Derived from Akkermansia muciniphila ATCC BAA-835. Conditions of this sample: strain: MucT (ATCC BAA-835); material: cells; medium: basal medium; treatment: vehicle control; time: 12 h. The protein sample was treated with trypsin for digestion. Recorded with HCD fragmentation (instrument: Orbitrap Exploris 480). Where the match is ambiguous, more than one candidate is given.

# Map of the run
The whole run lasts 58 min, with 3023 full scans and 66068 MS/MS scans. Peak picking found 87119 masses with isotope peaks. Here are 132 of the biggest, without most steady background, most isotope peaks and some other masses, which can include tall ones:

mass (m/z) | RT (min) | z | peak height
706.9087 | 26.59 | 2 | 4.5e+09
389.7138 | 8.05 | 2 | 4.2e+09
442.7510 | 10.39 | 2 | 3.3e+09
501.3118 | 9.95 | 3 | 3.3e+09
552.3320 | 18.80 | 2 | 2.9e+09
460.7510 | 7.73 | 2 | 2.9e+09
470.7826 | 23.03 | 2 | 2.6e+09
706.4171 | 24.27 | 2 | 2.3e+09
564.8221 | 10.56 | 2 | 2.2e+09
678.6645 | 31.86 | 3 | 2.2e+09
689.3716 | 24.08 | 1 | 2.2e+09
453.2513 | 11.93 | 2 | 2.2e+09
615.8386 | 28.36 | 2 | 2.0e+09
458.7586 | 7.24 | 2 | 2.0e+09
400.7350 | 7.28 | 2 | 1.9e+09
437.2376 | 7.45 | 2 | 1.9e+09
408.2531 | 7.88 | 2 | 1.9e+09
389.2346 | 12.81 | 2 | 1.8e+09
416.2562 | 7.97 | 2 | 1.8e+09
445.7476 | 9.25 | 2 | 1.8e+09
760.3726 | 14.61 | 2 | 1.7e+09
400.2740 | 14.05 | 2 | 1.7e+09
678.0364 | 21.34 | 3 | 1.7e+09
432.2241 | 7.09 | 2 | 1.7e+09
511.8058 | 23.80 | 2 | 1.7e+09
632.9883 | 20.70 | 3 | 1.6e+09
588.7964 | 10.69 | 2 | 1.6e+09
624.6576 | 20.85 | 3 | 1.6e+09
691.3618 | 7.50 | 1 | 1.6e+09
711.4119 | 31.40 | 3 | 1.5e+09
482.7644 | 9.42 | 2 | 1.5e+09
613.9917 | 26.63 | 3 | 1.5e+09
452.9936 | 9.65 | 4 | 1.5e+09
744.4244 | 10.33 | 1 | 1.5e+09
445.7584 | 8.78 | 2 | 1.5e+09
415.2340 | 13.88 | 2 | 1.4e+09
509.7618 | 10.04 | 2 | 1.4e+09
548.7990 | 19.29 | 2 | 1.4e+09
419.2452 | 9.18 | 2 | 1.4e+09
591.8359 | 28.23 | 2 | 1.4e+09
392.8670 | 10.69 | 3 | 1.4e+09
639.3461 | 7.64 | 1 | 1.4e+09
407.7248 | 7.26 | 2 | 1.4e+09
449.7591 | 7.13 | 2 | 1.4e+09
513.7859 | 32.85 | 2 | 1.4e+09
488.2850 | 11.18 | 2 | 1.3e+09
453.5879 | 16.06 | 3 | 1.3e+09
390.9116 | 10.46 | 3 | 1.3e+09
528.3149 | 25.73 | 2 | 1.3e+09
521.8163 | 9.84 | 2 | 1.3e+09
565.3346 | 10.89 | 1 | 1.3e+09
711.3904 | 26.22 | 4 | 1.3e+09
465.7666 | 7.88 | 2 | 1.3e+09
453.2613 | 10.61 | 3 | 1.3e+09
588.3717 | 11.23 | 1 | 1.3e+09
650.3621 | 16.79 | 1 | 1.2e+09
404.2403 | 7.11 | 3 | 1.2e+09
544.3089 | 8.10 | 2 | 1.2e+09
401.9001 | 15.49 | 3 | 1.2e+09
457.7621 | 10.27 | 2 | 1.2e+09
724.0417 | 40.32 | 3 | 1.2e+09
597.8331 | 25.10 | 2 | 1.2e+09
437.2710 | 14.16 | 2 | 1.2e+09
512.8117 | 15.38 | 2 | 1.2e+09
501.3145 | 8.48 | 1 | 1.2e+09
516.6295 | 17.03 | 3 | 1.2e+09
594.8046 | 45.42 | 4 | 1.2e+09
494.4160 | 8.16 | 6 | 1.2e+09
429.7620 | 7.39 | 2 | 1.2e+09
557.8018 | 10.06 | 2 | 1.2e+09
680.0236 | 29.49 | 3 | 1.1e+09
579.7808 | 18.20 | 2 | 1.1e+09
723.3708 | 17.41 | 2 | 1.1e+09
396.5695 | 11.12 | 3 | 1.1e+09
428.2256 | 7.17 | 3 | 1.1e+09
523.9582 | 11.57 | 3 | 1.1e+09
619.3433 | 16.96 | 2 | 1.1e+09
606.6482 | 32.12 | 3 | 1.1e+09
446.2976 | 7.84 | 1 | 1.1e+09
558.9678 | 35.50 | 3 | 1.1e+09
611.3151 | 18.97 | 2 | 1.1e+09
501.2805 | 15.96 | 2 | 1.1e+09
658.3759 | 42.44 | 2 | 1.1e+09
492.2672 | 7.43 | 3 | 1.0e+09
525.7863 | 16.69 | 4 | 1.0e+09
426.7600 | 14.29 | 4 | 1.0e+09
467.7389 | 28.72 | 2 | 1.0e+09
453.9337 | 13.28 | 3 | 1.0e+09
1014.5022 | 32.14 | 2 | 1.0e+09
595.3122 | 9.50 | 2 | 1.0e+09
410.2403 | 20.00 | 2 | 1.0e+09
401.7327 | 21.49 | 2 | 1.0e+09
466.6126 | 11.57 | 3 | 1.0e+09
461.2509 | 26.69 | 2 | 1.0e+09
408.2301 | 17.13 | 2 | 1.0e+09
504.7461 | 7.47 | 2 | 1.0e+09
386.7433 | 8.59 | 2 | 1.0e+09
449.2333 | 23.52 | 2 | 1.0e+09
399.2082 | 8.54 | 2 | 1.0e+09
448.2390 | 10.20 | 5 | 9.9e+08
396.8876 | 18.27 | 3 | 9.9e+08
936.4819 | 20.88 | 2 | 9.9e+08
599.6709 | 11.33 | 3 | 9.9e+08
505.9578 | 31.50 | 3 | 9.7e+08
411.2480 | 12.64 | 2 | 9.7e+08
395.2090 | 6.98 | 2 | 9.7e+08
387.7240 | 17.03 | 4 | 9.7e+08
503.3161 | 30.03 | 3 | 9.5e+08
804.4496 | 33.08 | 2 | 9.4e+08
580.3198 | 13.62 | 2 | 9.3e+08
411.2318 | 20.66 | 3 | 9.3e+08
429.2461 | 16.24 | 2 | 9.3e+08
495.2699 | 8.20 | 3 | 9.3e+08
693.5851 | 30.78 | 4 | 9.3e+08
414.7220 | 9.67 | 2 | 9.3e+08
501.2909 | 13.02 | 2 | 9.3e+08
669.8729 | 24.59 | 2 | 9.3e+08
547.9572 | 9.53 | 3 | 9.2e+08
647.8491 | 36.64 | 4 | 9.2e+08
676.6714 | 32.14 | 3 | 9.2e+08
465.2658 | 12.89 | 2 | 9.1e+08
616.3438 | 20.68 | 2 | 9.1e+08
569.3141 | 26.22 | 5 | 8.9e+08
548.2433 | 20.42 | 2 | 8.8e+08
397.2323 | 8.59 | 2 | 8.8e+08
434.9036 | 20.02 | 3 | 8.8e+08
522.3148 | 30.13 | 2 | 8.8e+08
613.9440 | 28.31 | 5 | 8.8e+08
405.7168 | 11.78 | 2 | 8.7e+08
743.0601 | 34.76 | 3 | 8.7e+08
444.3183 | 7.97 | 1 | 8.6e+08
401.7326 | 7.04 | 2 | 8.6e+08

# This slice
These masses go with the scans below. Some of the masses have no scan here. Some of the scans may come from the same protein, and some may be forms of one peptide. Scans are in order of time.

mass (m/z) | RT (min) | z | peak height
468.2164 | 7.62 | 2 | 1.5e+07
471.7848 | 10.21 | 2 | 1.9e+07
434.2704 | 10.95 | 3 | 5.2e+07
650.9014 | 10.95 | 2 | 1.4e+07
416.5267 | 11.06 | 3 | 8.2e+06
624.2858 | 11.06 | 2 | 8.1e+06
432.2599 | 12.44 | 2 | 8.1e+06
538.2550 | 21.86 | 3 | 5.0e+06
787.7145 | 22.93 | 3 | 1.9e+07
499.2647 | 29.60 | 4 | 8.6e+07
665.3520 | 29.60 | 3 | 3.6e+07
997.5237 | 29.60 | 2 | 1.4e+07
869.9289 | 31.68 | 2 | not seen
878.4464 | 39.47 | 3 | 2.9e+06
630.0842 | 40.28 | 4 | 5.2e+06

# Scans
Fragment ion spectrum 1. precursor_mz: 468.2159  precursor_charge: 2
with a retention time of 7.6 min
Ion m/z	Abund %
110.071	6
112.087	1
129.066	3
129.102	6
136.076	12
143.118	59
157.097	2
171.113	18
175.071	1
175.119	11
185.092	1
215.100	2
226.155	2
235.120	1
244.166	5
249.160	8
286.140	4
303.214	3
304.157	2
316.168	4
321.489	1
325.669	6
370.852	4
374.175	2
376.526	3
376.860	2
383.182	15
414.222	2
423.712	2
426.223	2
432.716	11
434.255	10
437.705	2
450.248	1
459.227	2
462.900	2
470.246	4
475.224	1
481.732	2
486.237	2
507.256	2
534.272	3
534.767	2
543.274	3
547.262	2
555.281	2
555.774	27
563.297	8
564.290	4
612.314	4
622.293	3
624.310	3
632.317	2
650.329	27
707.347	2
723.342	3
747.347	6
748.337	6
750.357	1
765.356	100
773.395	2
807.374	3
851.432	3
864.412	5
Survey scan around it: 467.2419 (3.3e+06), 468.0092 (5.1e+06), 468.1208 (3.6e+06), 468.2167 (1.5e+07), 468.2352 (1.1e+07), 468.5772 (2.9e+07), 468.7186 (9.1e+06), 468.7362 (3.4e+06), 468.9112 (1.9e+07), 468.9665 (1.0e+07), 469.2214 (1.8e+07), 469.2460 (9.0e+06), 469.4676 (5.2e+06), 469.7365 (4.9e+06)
Interpreted peaks:
* 507.26 = y5
* 622.29 = y6
* 750.36 = y8
* 807.37 = y9
* 864.41 = y10
* 129.07 = b2
* 129.10 = y1-H2O
Suggested sequence: AGGGADMAASK - possible, 50%
Protein: HlyD family efflux transporter periplasmic adaptor subunit (Amuc_0359, B2UMZ2), if the peptide is right

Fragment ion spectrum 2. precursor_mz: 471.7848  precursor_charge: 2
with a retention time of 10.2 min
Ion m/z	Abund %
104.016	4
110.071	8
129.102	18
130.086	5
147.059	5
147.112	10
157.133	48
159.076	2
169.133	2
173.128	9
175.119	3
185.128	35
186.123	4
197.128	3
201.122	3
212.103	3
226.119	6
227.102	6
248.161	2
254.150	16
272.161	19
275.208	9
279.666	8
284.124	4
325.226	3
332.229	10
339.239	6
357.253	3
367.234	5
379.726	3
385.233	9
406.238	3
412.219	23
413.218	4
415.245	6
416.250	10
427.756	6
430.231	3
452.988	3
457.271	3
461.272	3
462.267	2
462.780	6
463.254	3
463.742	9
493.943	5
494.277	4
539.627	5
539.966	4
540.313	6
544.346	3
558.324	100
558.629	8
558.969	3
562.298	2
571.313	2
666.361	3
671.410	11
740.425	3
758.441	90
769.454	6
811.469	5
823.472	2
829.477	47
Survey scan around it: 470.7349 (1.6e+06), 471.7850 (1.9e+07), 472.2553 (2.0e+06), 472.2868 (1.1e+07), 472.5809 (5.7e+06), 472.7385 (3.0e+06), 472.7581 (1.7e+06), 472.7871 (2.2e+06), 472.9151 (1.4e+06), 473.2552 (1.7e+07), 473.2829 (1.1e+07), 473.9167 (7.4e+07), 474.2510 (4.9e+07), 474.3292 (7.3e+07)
Interpreted peaks:
* 147.11 = y1
* 275.21 = y2
* 332.23 = y3
* 461.27 = y4
* 558.32 = y5
* 279.67 = y5^2
* 671.41 = y6
* 758.44 = y7
* 379.73 = y7^2
* 829.48 = y8
* 415.25 = y8^2
* 185.13 = b2
* 272.16 = b3
* 129.10 = y1-H2O
* 130.09 = y1-NH3
* 540.31 = y5-H2O
* 740.43 = y7-H2O
* 811.47 = y8-H2O
* 406.24 = y8-H2O^2
* 254.15 = b3-H2O
* 367.23 = b4-H2O
* 157.13 = a2
* 462.78 = precursor-H2O^2
* 159.08 = internal AS
* 173.13 = internal SL-CO
* 186.12 = internal GK
* 201.12 = internal SL
* 227.10 = internal PE
* 284.12 = internal PEG
* 412.22 = internal PEGK
Suggested sequence: LASLPEGKK - confident, 99%
Protein: HlyD family efflux transporter periplasmic adaptor subunit (Amuc_0359, B2UMZ2)

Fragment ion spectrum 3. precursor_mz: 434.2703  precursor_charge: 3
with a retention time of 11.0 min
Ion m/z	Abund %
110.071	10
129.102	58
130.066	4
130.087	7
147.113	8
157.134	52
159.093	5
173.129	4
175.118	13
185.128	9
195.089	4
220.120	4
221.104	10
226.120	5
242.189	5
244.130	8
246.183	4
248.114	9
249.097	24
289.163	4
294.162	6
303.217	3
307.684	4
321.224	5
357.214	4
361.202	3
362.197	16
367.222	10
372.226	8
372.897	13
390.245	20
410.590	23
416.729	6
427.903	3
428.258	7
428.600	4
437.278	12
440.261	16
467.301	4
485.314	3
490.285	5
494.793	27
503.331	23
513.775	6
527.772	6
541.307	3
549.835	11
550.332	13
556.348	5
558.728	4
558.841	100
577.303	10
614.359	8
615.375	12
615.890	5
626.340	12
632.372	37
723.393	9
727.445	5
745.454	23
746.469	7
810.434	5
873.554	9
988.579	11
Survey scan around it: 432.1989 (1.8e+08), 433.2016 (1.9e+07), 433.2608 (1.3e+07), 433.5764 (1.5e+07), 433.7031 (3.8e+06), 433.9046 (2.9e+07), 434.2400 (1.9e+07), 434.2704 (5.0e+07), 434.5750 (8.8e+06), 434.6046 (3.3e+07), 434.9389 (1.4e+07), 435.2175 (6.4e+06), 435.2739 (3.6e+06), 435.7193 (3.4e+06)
Interpreted peaks:
* 175.12 = y1
* 303.22 = y2
* 390.25 = y3
* 503.33 = y4
* 632.37 = y5
* 745.45 = y6
* 873.55 = y7
* 437.28 = y7^2
* 988.58 = y8
* 494.79 = y8^2
* 558.84 = y9^2
* 372.90 = y9^3
* 615.38 = y10^2
* 410.59 = y10^3
* 185.13 = b2
* 428.26 = b4
* 556.35 = b5
* 485.31 = y4-H2O
* 614.36 = y5-H2O
* 307.68 = y5-H2O^2
* 727.45 = y6-H2O
* 549.84 = y9-H2O^2
* 550.33 = y9-NH3^2
* 157.13 = a2
* 428.60 = precursor-NH3^3
* 244.13 = internal KD
* 357.21 = internal LKD
* 372.23 = internal KDK
Suggested sequence: ALKDKIELSKR - confident, 99%
Protein: HlyD family efflux transporter periplasmic adaptor subunit (Amuc_0359, B2UMZ2)

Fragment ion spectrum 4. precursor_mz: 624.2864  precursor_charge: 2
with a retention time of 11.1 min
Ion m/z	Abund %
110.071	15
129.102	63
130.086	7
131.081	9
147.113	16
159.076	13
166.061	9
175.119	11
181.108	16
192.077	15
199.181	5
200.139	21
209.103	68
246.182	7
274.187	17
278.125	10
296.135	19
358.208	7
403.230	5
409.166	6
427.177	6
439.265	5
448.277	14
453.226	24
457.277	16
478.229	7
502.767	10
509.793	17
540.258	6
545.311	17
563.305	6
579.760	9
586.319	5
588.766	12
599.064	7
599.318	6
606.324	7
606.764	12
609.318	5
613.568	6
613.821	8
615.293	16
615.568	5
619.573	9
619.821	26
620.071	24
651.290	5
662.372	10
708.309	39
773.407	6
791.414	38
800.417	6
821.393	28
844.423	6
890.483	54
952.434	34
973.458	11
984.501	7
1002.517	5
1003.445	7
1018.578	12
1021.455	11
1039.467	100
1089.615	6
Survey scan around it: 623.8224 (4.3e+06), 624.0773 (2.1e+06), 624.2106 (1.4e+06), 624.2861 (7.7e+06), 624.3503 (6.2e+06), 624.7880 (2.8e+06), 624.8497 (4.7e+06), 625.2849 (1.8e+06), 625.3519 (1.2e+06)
Interpreted peaks:
* 175.12 = y1
* 651.29 = y6
* 708.31 = y7
* 821.39 = y8
* 952.43 = y9
* 1039.47 = y10
* 588.77 = y11^2
* 209.10 = b2
* 296.14 = b3
* 427.18 = b4
* 540.26 = b5
* 1021.46 = y10-H2O
* 579.76 = y11-H2O^2
* 278.13 = b3-H2O
* 409.17 = b4-H2O
* 181.11 = a2
* 110.07 = H immonium
Suggested sequence: AHSMLGSNCTAR - confident, 99%
Protein: HlyD family efflux transporter periplasmic adaptor subunit (Amuc_0359, B2UMZ2)
Likely interfering peptide: SAAKVEVDTTVK/2 at m/z 624.35, with y1 147.11, b2 159.08, y2 246.18, b4 358.21, y4 448.28, b5 457.28, y5 563.31, b6 586.32, y6 662.37, y7 791.41, b8 800.42, y8 890.48, b10 1002.52, y9 1018.58, y10 1089.62

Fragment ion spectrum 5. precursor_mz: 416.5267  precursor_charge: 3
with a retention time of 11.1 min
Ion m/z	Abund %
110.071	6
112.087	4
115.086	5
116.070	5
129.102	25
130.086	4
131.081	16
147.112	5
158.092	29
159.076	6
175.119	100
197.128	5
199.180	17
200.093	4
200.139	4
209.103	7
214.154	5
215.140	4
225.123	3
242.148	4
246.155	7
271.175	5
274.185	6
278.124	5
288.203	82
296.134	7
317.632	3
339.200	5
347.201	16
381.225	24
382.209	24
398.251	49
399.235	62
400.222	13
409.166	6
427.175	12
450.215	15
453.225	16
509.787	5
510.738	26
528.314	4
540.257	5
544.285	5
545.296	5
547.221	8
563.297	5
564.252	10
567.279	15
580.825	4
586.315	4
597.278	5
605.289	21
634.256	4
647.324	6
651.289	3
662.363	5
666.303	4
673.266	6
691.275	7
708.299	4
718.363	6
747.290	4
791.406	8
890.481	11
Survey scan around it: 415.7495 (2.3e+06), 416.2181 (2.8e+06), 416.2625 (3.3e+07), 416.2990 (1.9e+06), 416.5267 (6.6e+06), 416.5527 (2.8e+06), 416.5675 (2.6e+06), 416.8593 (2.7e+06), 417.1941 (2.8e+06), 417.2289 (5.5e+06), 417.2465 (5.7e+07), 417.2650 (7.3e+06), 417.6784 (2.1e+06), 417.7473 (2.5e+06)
The same neutral mass as scan 4, at another charge and at about the same time. The peaks in common include scan 4's b2, b3, b4, b5, y1, y6 and y7.
Interpreted peaks:
* 175.12 = y1
* 246.16 = y2
* 347.20 = y3
* 450.22 = y4
* 564.25 = y5
* 651.29 = y6
* 708.30 = y7
* 209.10 = b2
* 296.13 = b3
* 427.18 = b4
* 540.26 = b5
* 597.28 = b6
* 158.09 = y1-NH3
* 547.22 = y5-NH3
* 634.26 = y6-NH3
* 317.63 = y6-NH3^2
* 691.28 = y7-NH3
* 278.12 = b3-H2O
* 409.17 = b4-H2O
* 666.30 = b7-H2O
* 110.07 = H immonium
* 112.09 = R-NH3 immonium
Suggested sequence: AHSMLGSNCTAR - confident, 99%
Protein: HlyD family efflux transporter periplasmic adaptor subunit (Amuc_0359, B2UMZ2)
Likely interfering peptide: SAAKVEVDTTVK/3 at m/z 416.57, with y1 147.11, b2 159.08, y5 563.30, b6 586.32, y7 791.41, y8 890.48

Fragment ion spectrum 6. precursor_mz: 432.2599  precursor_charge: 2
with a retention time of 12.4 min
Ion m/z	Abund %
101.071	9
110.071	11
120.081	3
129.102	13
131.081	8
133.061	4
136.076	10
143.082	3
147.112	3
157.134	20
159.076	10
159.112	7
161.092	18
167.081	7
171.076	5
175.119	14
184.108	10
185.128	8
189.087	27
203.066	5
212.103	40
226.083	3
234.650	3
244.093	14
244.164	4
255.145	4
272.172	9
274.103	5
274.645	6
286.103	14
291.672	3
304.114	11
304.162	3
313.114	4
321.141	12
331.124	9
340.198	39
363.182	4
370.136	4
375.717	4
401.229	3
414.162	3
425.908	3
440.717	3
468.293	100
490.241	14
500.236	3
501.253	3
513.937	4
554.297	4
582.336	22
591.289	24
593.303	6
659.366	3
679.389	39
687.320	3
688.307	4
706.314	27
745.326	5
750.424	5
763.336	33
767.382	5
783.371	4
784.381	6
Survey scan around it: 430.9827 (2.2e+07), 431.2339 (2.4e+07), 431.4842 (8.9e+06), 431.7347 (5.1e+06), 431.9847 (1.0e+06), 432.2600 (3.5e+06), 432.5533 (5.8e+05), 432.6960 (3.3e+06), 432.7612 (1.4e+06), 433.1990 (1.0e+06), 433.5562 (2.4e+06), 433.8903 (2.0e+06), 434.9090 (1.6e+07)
Interpreted peaks:
* 175.12 = y1
* 272.17 = y2
* 468.29 = y4
* 234.65 = y4^2
* 582.34 = y5
* 291.67 = y5^2
* 679.39 = y6
* 340.20 = y6^2
* 750.42 = y7
* 375.72 = y7^2
* 185.13 = b2
* 255.15 = y2-NH3
* 157.13 = a2
Suggested sequence: IAPNPVPR - confident, 99%
Protein: NCAIR mutase (PurE)-related protein-like protein (Amuc_1594, B2ULM7)
Likely interfering peptide: TGDTWER/2 at m/z 432.70, with b2 159.08, b3 274.10, y2 304.16, y3 490.24, y4 591.29, y5 706.31, y6 763.34

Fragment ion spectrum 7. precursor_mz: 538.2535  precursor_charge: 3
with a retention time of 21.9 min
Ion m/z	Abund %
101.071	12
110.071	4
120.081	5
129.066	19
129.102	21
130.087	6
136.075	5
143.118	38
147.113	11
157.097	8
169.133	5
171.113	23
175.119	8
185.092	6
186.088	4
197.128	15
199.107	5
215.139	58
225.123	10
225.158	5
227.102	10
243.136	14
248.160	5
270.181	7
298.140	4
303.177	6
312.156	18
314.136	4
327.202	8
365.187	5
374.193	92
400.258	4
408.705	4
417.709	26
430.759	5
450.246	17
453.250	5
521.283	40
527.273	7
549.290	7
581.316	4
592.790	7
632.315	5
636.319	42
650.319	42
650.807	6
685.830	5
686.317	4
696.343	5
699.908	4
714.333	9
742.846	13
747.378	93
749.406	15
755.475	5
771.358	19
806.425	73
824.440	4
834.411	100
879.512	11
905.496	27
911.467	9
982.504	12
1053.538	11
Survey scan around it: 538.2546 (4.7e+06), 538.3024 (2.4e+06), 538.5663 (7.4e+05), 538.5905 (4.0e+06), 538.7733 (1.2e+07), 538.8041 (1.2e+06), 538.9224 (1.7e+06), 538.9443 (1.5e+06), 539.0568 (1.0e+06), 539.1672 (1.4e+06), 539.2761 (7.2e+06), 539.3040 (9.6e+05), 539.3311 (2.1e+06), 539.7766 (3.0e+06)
Interpreted peaks:
* 147.11 = y1
* 581.32 = y5
* 696.34 = y6
* 824.44 = y7
* 911.47 = y8
* 982.50 = y9
* 1053.54 = y10
* 527.27 = y10^2
* 592.79 = y11^2
* 685.83 = y13^2
* 714.33 = y14^2
* 742.85 = y15^2
* 771.36 = y16^2
* 129.07 = b2
* 186.09 = b3
* 129.10 = y1-H2O
* 130.09 = y1-NH3
* 806.43 = y7-H2O
* 101.07 = a2
* 120.08 = F immonium
Suggested sequence: AGGGADMAASKDACFIK - confident, 99%
Protein: HlyD family efflux transporter periplasmic adaptor subunit (Amuc_0359, B2UMZ2)

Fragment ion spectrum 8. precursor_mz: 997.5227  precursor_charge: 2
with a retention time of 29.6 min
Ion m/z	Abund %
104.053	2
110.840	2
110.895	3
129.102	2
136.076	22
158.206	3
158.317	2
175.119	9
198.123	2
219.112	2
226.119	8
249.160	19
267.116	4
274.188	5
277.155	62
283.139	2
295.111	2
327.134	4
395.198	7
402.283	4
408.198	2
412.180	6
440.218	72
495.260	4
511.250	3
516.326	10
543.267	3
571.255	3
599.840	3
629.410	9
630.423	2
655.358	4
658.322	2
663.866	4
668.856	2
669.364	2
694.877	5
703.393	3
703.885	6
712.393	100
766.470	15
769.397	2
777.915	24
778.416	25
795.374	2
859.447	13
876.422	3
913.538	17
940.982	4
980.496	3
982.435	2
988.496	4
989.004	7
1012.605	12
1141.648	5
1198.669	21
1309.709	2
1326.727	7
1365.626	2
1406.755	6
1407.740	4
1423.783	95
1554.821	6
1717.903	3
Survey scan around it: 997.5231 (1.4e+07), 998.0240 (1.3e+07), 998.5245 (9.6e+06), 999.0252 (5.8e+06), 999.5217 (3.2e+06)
Interpreted peaks:
* 175.12 = y1
* 274.19 = y2
* 402.28 = y3
* 516.33 = y4
* 629.41 = y5
* 766.47 = y6
* 913.54 = y7
* 1012.61 = y8
* 1141.65 = y9
* 1198.67 = y10
* 599.84 = y10^2
* 1326.73 = y11
* 663.87 = y11^2
* 1423.78 = y12
* 712.39 = y12^2
* 1554.82 = y13
* 777.92 = y13^2
* 859.45 = y14^2
* 940.98 = y15^2
* 277.16 = b2
* 440.22 = b3
* 571.26 = b4
* 982.44 = b8
* 1365.63 = b11
* 1309.71 = y11-NH3
* 655.36 = y11-NH3^2
* 1406.76 = y12-NH3
* 703.39 = y12-H2O^2
* 703.89 = y12-NH3^2
* 769.40 = y13-NH3^2
* 249.16 = a2
* 543.27 = a4
* 989.00 = precursor-NH3^2
* 198.12 = internal PQ-CO
* 226.12 = internal PQ
* 267.12 = internal YM-CO
* 283.14 = internal PQG
* 295.11 = internal YM
* 327.13 = internal YY
* 412.18 = internal PQGE
* 511.25 = internal PQGEV
* 658.32 = internal PQGEVF
* 104.05 = M immonium
* 136.08 = Y immonium
* 778.42 = y13^2 M+1
Suggested sequence: LYYMPQGEVFHLNKVR - confident, 99%
Protein: HlyD family efflux transporter periplasmic adaptor subunit (Amuc_0359, B2UMZ2)

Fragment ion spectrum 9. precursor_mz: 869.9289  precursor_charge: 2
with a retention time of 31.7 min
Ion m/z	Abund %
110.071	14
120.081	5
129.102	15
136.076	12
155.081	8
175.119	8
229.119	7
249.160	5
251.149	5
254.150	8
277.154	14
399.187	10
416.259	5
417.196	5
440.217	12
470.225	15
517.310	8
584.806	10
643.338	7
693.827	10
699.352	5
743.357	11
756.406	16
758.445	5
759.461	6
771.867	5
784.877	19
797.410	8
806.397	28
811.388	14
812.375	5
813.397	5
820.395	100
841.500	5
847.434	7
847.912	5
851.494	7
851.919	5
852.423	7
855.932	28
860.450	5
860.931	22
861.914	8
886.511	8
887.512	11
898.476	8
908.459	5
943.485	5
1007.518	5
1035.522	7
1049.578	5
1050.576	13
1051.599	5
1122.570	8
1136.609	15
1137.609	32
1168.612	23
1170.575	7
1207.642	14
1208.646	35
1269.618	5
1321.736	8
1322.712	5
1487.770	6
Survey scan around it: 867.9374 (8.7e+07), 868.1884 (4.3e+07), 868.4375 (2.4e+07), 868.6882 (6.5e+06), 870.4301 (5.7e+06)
Against scan 8, this peptide measures about 255.19 Da lighter. Recurring here: scan 8's b2 and b3. Moved by the same mass, divided by the ion's charge: that scan's y10 to 943.49 (y8 here), y12 to 1168.61 (y10 here), y12^2 to 584.81 (y10^2 here), y15^2 to 813.40 (y13^2 here).
Interpreted peaks:
* 943.49 = y8
* 1168.61 = y10
* 584.81 = y10^2
* 813.40 = y13^2
* 277.15 = b2
* 440.22 = b3
* 129.10 = y1-H2O
* 249.16 = a2
* 860.93 = precursor-H2O^2
* 110.07 = H immonium
* 120.08 = F immonium
* 136.08 = Y immonium
Suggested sequence: LYYMPQGEVFHLNK - probable, 90%
Protein: HlyD family efflux transporter periplasmic adaptor subunit (Amuc_0359, B2UMZ2)

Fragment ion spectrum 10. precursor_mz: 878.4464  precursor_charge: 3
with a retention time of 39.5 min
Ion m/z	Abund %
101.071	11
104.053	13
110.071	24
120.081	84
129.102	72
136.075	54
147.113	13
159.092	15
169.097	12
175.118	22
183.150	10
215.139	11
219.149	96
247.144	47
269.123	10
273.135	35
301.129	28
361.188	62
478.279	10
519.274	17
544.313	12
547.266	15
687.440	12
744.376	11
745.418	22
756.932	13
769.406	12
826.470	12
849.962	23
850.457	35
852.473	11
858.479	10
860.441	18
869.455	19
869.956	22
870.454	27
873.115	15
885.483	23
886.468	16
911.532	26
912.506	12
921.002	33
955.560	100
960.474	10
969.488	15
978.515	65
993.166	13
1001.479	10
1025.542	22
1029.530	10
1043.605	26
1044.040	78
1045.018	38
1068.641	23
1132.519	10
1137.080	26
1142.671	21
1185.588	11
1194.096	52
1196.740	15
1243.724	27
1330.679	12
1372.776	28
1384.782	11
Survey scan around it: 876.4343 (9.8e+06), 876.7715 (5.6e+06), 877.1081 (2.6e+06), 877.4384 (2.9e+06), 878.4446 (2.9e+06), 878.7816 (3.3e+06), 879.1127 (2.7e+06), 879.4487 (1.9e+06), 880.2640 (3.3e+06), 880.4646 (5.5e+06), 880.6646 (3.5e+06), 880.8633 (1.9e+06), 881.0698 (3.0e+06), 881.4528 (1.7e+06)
Interpreted peaks:
* 147.11 = y1
* 745.42 = y8
* 955.56 = y10
* 478.28 = y10^2
* 1068.64 = y11
* 1196.74 = y12
* 756.93 = y16^2
* 849.96 = y18^2
* 885.48 = y19^2
* 921.00 = y20^2
* 978.52 = y21^2
* 1044.04 = y22^2
* 1137.08 = y23^2
* 1194.10 = y24^2
* 247.14 = b2
* 361.19 = b3
* 547.27 = b4
* 129.10 = y1-H2O
* 219.15 = a2
* 519.27 = a4
* 273.14 = internal NW-CO
* 301.13 = internal NW
* 101.07 = Q immonium
* 104.05 = M immonium
* 120.08 = F immonium
* 159.09 = W immonium
* 850.46 = y18^2 M+1
Suggested sequence: FVNWMDAAGEGAGMKLPLGASGQVVK - confident, 99%
Protein: Ribonuclease (Amuc_0280, B2UMR6)

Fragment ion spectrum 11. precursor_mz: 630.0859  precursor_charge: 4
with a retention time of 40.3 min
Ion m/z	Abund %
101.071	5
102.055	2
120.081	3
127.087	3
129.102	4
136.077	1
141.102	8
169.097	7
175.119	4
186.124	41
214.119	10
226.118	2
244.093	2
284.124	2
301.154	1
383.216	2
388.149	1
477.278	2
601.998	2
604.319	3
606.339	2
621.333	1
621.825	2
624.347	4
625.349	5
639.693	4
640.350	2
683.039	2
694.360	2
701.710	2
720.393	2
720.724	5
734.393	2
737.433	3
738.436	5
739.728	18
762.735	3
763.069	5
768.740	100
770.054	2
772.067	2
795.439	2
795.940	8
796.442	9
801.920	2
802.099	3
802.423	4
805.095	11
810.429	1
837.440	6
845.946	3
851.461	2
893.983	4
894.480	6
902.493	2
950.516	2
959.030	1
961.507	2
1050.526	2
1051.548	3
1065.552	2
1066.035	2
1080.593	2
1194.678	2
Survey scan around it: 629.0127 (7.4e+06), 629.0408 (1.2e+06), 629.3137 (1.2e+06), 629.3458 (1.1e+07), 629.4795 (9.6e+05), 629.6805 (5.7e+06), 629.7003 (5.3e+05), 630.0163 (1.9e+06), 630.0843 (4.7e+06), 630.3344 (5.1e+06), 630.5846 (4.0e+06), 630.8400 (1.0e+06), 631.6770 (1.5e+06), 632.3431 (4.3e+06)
Interpreted peaks:
* 175.12 = y1
* 383.22 = y3
* 810.43 = y12^2
* 845.95 = y13^2
* 902.49 = y14^2
* 602.00 = y14^3
* 959.03 = y15^2
* 639.69 = y15^3
* 701.71 = y17^3
* 720.72 = y18^3
* 739.73 = y19^3
* 768.74 = y20^3
* 214.12 = b2
* 301.15 = b3
* 720.39 = y11-NH3^2
* 801.92 = y12-NH3^2
* 837.44 = y13-NH3^2
* 893.98 = y14-NH3^2
* 950.52 = y15-NH3^2
* 284.12 = b3-NH3
* 186.12 = a2
* 244.09 = internal GGE
* 101.07 = Q immonium
* 102.06 = E immonium
* 120.08 = F immonium
* 136.08 = Y immonium
* 894.48 = y14-NH3^2 M+1
Suggested sequence: NVSGGGELLAYFFRLPRQEHAR - probable, 90%
Protein: HlyD family efflux transporter periplasmic adaptor subunit (Amuc_0359, B2UMZ2)

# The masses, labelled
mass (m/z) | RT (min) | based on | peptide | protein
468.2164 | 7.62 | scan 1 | AGGGADMAASK (uncertain) | HlyD family efflux transporter periplasmic adaptor subunit (B2UMZ2), if the peptide is right
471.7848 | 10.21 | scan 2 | LASLPEGKK | HlyD family efflux transporter periplasmic adaptor subunit (B2UMZ2)
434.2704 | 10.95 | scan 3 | ALKDKIELSKR | HlyD family efflux transporter periplasmic adaptor subunit (B2UMZ2)
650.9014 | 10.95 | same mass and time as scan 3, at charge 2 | ALKDKIELSKR | HlyD family efflux transporter periplasmic adaptor subunit (B2UMZ2)
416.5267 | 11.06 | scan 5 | AHSMLGSNCTAR | HlyD family efflux transporter periplasmic adaptor subunit (B2UMZ2)
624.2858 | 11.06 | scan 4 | AHSMLGSNCTAR | HlyD family efflux transporter periplasmic adaptor subunit (B2UMZ2)
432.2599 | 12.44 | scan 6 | IAPNPVPR | NCAIR mutase (PurE)-related protein-like protein (B2ULM7)
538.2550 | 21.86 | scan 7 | AGGGADMAASKDACFIK | HlyD family efflux transporter periplasmic adaptor subunit (B2UMZ2)
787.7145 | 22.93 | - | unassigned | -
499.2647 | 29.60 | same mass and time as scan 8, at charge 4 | LYYMPQGEVFHLNKVR | HlyD family efflux transporter periplasmic adaptor subunit (B2UMZ2)
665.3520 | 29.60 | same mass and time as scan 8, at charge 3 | LYYMPQGEVFHLNKVR | HlyD family efflux transporter periplasmic adaptor subunit (B2UMZ2)
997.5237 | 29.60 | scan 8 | LYYMPQGEVFHLNKVR | HlyD family efflux transporter periplasmic adaptor subunit (B2UMZ2)
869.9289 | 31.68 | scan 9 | LYYMPQGEVFHLNK | HlyD family efflux transporter periplasmic adaptor subunit (B2UMZ2)
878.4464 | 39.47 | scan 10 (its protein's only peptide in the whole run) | FVNWMDAAGEGAGMKLPLGASGQVVK | Ribonuclease (B2UMR6) (rests on one peptide)
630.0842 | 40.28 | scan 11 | NVSGGGELLAYFFRLPRQEHAR | HlyD family efflux transporter periplasmic adaptor subunit (B2UMZ2)

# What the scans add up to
- Scans 2, 3, 4, 5, 7, 8, 9 and 11: 7 peptides of HlyD family efflux transporter periplasmic adaptor subunit (Amuc_0359, B2UMZ2). These scans cover residues 45-61, 166-176 and 280-338 of its 368 residues. Scan 1 may belong here too.